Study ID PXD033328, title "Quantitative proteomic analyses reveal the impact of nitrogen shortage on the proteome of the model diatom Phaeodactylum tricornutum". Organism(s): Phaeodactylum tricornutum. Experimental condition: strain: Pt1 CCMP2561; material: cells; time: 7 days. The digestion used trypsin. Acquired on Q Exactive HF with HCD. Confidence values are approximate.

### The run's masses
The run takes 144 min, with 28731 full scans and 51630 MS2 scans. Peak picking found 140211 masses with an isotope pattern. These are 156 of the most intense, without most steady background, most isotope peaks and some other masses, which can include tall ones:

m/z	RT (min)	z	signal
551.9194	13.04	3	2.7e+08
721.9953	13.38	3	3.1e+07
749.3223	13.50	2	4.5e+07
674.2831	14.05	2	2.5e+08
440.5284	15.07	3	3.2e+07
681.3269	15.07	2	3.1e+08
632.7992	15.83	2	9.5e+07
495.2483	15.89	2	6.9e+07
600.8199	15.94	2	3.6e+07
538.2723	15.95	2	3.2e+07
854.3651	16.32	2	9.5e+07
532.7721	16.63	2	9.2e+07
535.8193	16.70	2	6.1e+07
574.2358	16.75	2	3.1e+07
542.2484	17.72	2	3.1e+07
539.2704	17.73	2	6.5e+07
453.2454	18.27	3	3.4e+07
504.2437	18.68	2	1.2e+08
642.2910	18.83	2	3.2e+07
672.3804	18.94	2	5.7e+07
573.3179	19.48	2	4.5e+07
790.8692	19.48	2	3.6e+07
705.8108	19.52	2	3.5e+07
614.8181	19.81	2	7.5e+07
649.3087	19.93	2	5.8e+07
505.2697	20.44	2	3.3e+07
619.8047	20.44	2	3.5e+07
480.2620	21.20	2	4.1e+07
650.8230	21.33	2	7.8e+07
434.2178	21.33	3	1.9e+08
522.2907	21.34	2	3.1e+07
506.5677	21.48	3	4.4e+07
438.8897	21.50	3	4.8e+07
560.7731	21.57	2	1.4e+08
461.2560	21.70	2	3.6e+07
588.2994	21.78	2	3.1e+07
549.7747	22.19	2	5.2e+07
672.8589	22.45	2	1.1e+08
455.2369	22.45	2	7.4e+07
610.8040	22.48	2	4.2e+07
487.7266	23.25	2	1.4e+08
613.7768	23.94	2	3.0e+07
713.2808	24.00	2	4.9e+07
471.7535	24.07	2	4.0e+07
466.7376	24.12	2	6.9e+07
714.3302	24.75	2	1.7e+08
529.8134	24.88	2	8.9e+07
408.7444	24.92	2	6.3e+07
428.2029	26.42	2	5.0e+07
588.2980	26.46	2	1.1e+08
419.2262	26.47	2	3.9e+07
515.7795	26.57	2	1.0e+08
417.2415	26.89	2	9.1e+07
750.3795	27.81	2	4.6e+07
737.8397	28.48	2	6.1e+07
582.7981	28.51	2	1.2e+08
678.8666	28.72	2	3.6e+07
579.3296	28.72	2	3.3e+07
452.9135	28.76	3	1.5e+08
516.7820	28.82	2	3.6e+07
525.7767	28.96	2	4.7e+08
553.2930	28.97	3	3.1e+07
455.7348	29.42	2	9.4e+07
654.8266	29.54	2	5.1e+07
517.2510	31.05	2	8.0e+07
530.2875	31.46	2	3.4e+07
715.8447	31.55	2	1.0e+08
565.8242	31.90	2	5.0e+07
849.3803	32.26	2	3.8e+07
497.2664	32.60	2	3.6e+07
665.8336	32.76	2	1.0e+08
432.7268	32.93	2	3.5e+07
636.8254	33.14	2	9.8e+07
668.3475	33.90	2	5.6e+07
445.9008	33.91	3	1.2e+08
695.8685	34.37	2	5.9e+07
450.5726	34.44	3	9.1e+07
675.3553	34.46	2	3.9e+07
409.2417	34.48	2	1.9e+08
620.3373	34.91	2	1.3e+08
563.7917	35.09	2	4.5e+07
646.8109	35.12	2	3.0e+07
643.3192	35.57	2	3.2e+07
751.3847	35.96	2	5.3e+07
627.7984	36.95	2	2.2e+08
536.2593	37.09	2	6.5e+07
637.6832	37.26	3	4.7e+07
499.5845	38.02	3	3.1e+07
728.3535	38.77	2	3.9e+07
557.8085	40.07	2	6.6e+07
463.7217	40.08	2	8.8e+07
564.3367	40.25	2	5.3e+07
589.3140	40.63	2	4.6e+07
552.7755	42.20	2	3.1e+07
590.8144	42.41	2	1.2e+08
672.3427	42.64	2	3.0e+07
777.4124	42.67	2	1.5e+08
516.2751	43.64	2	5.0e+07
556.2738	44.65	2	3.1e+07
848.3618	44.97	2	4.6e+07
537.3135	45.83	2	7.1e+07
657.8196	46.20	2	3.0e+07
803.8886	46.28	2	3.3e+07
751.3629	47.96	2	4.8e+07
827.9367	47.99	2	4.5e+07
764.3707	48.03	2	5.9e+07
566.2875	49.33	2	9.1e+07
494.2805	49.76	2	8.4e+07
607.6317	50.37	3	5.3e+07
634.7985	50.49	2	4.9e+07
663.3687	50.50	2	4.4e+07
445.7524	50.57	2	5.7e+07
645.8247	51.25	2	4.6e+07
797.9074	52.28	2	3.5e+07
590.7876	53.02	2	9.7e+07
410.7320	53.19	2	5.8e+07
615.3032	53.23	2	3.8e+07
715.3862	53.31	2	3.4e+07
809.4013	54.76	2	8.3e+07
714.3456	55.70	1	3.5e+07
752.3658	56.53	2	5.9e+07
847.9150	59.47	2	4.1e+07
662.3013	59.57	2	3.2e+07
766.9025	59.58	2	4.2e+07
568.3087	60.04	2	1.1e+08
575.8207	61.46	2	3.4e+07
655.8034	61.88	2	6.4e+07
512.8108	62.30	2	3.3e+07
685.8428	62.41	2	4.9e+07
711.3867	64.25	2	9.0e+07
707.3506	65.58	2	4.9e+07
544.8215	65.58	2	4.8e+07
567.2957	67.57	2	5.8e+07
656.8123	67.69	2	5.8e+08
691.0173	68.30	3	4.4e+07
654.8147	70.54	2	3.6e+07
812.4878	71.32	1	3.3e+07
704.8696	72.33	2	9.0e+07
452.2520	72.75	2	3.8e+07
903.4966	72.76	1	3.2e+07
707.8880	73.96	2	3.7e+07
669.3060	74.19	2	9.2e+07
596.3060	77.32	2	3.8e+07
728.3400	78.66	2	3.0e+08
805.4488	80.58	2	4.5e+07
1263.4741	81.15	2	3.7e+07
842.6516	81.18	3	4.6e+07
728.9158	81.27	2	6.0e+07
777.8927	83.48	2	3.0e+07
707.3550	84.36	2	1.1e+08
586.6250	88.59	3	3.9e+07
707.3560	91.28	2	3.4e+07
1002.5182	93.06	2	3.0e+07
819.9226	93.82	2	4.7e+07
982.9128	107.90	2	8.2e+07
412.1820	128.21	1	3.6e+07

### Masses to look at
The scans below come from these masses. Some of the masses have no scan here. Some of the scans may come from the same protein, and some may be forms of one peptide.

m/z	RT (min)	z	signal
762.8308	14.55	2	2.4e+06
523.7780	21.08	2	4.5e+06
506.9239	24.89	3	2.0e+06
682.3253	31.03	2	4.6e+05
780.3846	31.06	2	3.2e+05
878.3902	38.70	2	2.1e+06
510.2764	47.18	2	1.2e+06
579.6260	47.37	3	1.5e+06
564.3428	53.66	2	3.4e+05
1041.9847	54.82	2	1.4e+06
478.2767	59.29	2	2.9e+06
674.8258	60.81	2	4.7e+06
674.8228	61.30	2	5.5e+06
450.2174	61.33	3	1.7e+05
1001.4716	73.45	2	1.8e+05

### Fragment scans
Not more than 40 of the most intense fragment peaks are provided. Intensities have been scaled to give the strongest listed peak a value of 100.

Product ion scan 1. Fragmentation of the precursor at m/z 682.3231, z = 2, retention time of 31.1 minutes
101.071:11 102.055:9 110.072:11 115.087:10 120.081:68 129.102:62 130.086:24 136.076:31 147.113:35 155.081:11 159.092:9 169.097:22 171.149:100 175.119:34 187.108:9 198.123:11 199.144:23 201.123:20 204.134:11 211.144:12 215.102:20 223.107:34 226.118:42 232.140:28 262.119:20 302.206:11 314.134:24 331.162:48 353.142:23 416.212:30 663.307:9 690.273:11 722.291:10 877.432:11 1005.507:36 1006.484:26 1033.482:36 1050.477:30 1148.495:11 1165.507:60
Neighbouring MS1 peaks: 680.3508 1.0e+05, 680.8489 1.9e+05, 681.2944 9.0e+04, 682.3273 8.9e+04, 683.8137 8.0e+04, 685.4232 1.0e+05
Potential peptides: no reliable match

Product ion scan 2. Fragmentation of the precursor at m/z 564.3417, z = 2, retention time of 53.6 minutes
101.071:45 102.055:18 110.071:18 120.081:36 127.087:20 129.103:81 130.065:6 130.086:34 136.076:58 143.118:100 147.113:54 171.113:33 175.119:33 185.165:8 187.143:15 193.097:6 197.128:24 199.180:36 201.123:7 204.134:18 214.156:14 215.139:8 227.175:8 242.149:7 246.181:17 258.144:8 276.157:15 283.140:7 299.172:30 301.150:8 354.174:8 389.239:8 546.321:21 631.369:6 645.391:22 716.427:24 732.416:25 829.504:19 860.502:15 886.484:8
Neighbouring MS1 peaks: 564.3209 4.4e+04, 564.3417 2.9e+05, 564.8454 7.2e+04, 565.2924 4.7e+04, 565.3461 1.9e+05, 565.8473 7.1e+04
Potential peptides:
1) GIQLAVNSVVK: near certain
Ion assignments: 143.118 -> a2+ | 129.103 -> y1-H2O+ | 147.113 -> y1+ | 101.071 -> Imm-Q | 130.086 -> y1-NH3+ | 171.113 -> b2+ | 299.172 -> b3+ | 716.427 -> y7+ | 645.391 -> y6+ | 546.321 -> y5+ | 829.504 -> y8+ | 246.181 -> y2+ | 301.150 -> VNS internal | 283.140 -> VNS-H2O internal

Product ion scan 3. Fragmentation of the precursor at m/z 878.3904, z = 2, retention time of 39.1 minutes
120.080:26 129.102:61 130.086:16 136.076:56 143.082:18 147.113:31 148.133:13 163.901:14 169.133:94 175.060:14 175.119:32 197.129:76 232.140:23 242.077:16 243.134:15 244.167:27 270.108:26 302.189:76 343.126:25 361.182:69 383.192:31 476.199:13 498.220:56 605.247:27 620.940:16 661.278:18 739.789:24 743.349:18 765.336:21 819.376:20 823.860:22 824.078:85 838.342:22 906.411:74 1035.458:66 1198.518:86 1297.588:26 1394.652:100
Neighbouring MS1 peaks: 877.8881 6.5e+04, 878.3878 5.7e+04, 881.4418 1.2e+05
Potential peptides:
1) GDSTPVYESTIEDEGR isolated at M+1: near certain
Ion assignments: 1394.652 -> y12+ | 169.133 -> PV-CO internal | 1198.518 -> y10+ | 197.129 -> PV internal | 906.411 -> y8+ | 361.182 -> y3+ | 1035.458 -> y9+ | 136.076 -> Imm-Y | 175.119 -> y1+ | 605.247 -> y5+ | 1297.588 -> y11+ | 343.126 -> b4-H2O+ | 232.140 -> y2+ | 819.376 -> y7+ | 242.077 -> b3-H2O+ | 243.134 -> IE internal

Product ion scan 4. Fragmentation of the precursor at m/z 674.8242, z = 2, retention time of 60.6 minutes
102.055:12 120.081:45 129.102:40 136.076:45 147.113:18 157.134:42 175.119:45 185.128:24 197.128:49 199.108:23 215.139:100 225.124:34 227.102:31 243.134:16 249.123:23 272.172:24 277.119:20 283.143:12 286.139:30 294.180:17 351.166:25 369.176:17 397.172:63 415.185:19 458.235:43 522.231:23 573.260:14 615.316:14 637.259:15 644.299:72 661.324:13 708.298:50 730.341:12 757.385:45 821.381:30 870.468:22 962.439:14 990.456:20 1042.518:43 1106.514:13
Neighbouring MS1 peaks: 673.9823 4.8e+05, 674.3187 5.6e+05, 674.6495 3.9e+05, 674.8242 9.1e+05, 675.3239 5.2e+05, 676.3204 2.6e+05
Potential peptides:
1) EIGDLIADAM[Oxidation]ER: near certain
Ion assignments: 215.139 -> a2+ | 644.299 -> y6-CH4SO+ | 397.172 -> b4-H2O+ | 708.298 -> y6+ | 175.119 -> y1+ | 757.385 -> y7-CH4SO+ | 458.235 -> y4-CH4SO+ | 1042.518 -> y10-CH4SO+ | 225.124 -> b2-H2O+ | 821.381 -> y7+ | 286.139 -> IGD internal | 522.231 -> y4+ | 870.468 -> y8-CH4SO+ | 415.185 -> b4+ | 243.134 -> b2+ | 637.259 -> y5+ | 573.260 -> y5-CH4SO+ | 1106.514 -> y10+ | 102.055 -> a1+

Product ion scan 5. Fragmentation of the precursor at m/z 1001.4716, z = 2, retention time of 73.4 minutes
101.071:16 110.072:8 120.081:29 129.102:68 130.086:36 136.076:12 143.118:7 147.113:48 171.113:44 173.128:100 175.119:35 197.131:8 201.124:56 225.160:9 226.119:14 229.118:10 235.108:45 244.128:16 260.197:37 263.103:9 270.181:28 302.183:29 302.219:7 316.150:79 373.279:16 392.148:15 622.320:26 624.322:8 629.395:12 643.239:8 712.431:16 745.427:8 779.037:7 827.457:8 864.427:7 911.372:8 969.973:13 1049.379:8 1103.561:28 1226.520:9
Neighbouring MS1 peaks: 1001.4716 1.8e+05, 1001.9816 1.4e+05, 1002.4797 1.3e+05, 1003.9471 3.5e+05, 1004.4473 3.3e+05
Potential peptides:
1) SIDFEDKFEDM[Oxidation]GAQLIK: very likely
Ion assignments: 173.128 -> a2+ | 316.150 -> b3+ | 129.102 -> y1-H2O+ | 201.124 -> b2+ | 147.113 -> y1+ | 235.108 -> DF-CO internal | 260.197 -> y2+ | 130.086 -> y1-NH3+ | 120.081 -> Imm-F | 244.128 -> DK internal | 712.431 -> y7-CH4SO+ | 373.279 -> y3+ | 101.071 -> Imm-Q | 392.148 -> DFE internal | 629.395 -> y6+ | 229.118 -> ID internal | 1226.520 -> b10+ | 263.103 -> DF internal | 827.457 -> y8-CH4SO+

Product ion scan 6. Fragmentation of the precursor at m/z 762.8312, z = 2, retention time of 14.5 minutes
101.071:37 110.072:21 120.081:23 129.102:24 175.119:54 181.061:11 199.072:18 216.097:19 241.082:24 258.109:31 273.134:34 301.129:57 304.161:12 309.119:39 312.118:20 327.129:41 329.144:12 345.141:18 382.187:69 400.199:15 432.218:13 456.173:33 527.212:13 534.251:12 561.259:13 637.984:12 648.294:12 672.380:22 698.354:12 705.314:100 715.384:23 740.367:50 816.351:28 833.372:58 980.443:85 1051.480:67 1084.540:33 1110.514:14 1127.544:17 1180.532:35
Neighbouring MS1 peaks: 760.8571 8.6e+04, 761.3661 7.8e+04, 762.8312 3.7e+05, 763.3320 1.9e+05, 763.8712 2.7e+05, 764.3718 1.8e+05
Potential peptides:
1) ESQEAFQGSEQER: near certain
Ion assignments: 705.314 -> y6+ | 980.443 -> y8+ | 1051.480 -> y9+ | 833.372 -> y7+ | 175.119 -> y1+ | 327.129 -> b3-H2O+ | 101.071 -> Imm-Q | 1180.532 -> y10+ | 456.173 -> b4-H2O+ | 258.109 -> QE internal | 816.351 -> y7-NH3+ | 120.081 -> Imm-F | 216.097 -> SQ internal | 345.141 -> b3+ | 199.072 -> b2-H2O+ | 527.212 -> b5-H2O+ | 432.218 -> y3+ | 561.259 -> y4+ | 648.294 -> y5+ | 329.144 -> QEA internal | 304.161 -> y2+

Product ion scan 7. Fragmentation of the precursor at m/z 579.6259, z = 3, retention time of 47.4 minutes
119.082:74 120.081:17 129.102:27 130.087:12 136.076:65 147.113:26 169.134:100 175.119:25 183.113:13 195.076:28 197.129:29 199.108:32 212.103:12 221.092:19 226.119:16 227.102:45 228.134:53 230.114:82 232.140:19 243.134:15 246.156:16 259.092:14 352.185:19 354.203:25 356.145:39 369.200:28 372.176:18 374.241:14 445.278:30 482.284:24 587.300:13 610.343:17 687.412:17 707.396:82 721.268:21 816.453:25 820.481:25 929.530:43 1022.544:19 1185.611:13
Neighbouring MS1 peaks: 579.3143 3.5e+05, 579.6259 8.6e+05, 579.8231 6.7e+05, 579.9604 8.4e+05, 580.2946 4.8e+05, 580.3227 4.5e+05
Potential peptides:
1) PVPEEYSDLPQLHGR: near certain
Ion assignments: 169.134 -> a2+ | 707.396 -> y6+ | 136.076 -> Imm-Y | 356.145 -> PEE internal | 197.129 -> b2+ | 369.200 -> y3+ | 175.119 -> y1+ | 820.481 -> y7+ | 354.203 -> y6++ | 482.284 -> y4+ | 721.268 -> PEEYSD internal | 1022.544 -> y9+ | 232.140 -> y2+ | 610.343 -> y5+ | 1185.611 -> y10+

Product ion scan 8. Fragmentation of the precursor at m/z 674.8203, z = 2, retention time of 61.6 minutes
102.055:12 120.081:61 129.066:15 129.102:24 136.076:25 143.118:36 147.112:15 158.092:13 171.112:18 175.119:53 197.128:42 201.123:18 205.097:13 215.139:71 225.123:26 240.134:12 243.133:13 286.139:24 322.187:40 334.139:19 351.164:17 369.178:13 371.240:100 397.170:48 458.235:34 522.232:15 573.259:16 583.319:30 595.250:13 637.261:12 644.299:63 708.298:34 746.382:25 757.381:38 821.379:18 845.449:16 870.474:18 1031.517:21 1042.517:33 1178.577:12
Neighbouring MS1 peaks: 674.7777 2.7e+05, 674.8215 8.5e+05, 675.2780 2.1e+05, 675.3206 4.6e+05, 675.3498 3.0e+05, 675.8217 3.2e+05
The same precursor as scan 4. Shared peaks include that scan's b2+, y1+, y4+, y5+, y6+ and y7+.
Potential peptides:
1) EIGDLIADAM[Oxidation]ER: very likely
Ion assignments: 215.139 -> a2+ | 644.299 -> y6-CH4SO+ | 175.119 -> y1+ | 397.170 -> b4-H2O+ | 757.381 -> y7-CH4SO+ | 458.235 -> y4-CH4SO+ | 708.298 -> y6+ | 1042.517 -> y10-CH4SO+ | 225.123 -> b2-H2O+ | 286.139 -> IGD internal | 821.379 -> y7+ | 573.259 -> y5-CH4SO+ | 522.232 -> y4+ | 158.092 -> y1-NH3+ | 243.133 -> b2+ | 637.261 -> y5+ | 102.055 -> a1+
Likely interfering peptide: AVFGEVYPDPVR (2+), giving 171.112 -> b2+ | 371.240 -> y3+ | 583.319 -> y5+ | 746.382 -> y6+ | 845.449 -> y7+ | 1031.517 -> y9+ | 1178.577 -> y10+

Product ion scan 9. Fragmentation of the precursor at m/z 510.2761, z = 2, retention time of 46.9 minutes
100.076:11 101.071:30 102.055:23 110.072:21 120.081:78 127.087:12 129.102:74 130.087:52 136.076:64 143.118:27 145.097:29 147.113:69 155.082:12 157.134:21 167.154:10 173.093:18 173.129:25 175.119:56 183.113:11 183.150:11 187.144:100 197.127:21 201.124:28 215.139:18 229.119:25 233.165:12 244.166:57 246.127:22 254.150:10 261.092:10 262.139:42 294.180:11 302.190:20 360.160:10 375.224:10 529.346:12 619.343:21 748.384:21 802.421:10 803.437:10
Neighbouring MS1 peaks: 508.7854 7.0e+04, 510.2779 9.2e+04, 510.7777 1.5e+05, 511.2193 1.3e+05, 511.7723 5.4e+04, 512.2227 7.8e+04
Potential peptides:
1) ATVEMLIDK: near certain
Ion assignments: 129.102 -> y1-H2O+ | 147.113 -> y1+ | 244.166 -> a3+ | 130.087 -> y1-NH3+ | 262.139 -> y2+ | 145.097 -> a2+ | 102.055 -> Imm-E | 748.384 -> y6+ | 619.343 -> y5+ | 173.093 -> b2+ | 155.082 -> b2-H2O+ | 375.224 -> y3+ | 254.150 -> b3-H2O+ | 360.160 -> VEM internal

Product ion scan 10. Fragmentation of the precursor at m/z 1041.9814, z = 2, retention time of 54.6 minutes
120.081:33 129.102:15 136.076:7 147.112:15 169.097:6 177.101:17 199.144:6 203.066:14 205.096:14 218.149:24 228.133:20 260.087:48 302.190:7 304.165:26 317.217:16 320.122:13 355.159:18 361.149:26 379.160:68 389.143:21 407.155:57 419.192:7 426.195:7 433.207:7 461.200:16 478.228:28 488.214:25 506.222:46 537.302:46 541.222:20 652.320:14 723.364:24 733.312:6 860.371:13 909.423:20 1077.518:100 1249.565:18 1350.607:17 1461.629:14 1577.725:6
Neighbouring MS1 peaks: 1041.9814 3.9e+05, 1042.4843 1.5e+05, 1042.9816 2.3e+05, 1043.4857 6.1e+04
Potential peptides:
1) SDGFVVQTGDPAGEADGYVAK: near certain
Ion assignments: 1077.518 -> y11+ | 379.160 -> a4+ | 407.155 -> b4+ | 260.087 -> b3+ | 506.222 -> b5+ | 537.302 -> y5+ | 120.081 -> Imm-F | 478.228 -> a5+ | 304.165 -> GFV internal | 488.214 -> b5-H2O+ | 723.364 -> y7+ | 218.149 -> y2+ | 389.143 -> b4-H2O+ | 541.222 -> PAGEAD internal | 909.423 -> y9+ | 228.133 -> VQ internal | 1249.565 -> y13+ | 355.159 -> PAGE internal | 177.101 -> GF-CO internal | 1350.607 -> y14+ | 317.217 -> y3+ | 147.112 -> y1+ | 129.102 -> y1-H2O+ | 205.096 -> GF internal | 203.066 -> b2+ | 320.122 -> DGF internal | 426.195 -> PAGEA internal | 419.192 -> DGFV internal | 136.076 -> Imm-Y | 169.097 -> PA internal | 1577.725 -> y16+ | 199.144 -> VV internal

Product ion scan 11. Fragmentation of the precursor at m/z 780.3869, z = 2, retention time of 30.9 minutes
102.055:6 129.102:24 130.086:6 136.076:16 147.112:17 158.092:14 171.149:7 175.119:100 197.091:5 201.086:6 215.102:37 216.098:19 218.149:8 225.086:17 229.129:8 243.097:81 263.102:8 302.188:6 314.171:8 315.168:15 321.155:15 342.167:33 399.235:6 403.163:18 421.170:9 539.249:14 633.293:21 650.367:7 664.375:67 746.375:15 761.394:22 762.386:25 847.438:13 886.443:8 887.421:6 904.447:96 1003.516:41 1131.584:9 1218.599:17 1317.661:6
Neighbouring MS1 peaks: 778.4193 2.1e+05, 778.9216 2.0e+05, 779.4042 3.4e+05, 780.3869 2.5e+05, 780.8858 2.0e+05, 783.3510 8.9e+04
Potential peptides:
1) [Acetyl]-AEVSQVGTISANADR: likely
Ion assignments: 175.119 -> y1+ | 904.447 -> y9+ | 243.097 -> b2+ | 1003.516 -> y10+ | 215.102 -> a2+ | 342.167 -> b3+ | 633.293 -> y6+ | 216.098 -> SQ internal | 1218.599 -> y12+ | 225.086 -> b2-H2O+ | 746.375 -> y7+ | 315.168 -> VSQ internal | 539.249 -> b5-H2O+ | 158.092 -> y1-NH3+ | 847.438 -> y8+ | 1131.584 -> y11+ | 886.443 -> y9-H2O+ | 314.171 -> a3+ | 887.421 -> y9-NH3+ | 102.055 -> Imm-E | 1317.661 -> y13+

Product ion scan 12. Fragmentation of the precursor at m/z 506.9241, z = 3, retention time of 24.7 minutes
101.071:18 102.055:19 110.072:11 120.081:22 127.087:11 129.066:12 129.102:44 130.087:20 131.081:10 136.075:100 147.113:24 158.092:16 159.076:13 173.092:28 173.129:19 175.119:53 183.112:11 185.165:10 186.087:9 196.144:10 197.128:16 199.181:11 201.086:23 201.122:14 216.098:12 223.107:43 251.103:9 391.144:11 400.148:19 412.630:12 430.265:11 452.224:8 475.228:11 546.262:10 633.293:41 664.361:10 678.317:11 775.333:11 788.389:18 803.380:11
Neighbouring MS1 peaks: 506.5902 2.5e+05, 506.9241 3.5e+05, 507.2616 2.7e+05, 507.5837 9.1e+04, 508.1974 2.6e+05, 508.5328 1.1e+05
Potential peptides:
1) AEVSQVGTISANADR isolated at M+1: very likely
Ion assignments: 175.119 -> y1+ | 633.293 -> y6+ | 173.092 -> a2+ | 201.086 -> b2+ | 102.055 -> Imm-E | 101.071 -> Imm-Q | 158.092 -> y1-NH3+ | 475.228 -> y4+ | 546.262 -> y5+

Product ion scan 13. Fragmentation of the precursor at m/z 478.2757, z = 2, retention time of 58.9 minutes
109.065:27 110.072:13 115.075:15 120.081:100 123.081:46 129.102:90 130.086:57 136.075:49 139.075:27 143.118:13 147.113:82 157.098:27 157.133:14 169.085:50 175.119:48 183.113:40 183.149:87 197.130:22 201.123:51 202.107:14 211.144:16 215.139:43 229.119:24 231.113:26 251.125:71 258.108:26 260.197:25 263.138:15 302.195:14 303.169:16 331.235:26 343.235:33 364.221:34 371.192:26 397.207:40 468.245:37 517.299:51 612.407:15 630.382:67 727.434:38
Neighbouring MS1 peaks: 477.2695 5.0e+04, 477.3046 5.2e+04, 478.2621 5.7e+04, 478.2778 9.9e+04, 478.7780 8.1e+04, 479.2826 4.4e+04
Potential peptides:
1) LDPLADALK: near certain
Ion assignments: 129.102 -> y1-H2O+ | 147.113 -> y1+ | 630.382 -> y6+ | 130.086 -> y1-NH3+ | 517.299 -> y5+ | 201.123 -> a2+ | 397.207 -> DPLA internal | 727.434 -> y7+ | 468.245 -> PLADA internal | 364.221 -> y7++ | 331.235 -> y3+ | 258.108 -> ADA internal | 371.192 -> LADA internal | 260.197 -> y2+ | 229.119 -> b2+

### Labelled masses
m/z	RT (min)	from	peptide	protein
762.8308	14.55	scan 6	ESQEAFQGSEQER	peptidylprolyl isomerase (B7FU48)
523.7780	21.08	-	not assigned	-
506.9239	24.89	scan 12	AEVSQVGTISANADR isolated at M+1	Mitochondria-targeted chaperonin (B7FQ72)
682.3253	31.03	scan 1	not assigned	-
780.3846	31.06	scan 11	[Acetyl]-AEVSQVGTISANADR (uncertain)	Mitochondria-targeted chaperonin (B7FQ72), if the peptide is right
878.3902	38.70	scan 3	GDSTPVYESTIEDEGR isolated at M+1	peptidylprolyl isomerase (B7FU48)
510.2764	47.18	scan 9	ATVEMLIDK	peptidylprolyl isomerase (B7FU48)
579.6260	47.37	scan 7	PVPEEYSDLPQLHGR	peptidylprolyl isomerase (B7FU48)
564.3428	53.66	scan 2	GIQLAVNSVVK	Mitochondria-targeted chaperonin (B7FQ72)
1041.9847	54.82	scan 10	SDGFVVQTGDPAGEADGYVAK	peptidylprolyl isomerase (B7FU48)
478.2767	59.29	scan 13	LDPLADALK	peptidylprolyl isomerase (B7FU48)
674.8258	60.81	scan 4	EIGDLIADAM[Oxidation]ER	Mitochondria-targeted chaperonin (B7FQ72)
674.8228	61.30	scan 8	EIGDLIADAM[Oxidation]ER	Mitochondria-targeted chaperonin (B7FQ72)
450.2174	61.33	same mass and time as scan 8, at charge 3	EIGDLIADAM[Oxidation]ER	Mitochondria-targeted chaperonin (B7FQ72)
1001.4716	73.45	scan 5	SIDFEDKFEDM[Oxidation]GAQLIK	Mitochondria-targeted chaperonin (B7FQ72)

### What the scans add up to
- Scans 2, 4, 5, 8 and 12: 4 peptides of Mitochondria-targeted chaperonin (CPN60_1, B7FQ72). These scans cover residues 83-99, 143-153 and 166-192 of its 579 residues. Scan 11 may belong here too.
- Scans 3, 6, 7, 9, 10 and 13: 6 peptides of peptidylprolyl isomerase (PHATRDRAFT_11022, B7FU48). These scans cover residues 90-111, 143-166, 217-237 and 260-275 of its 366 residues.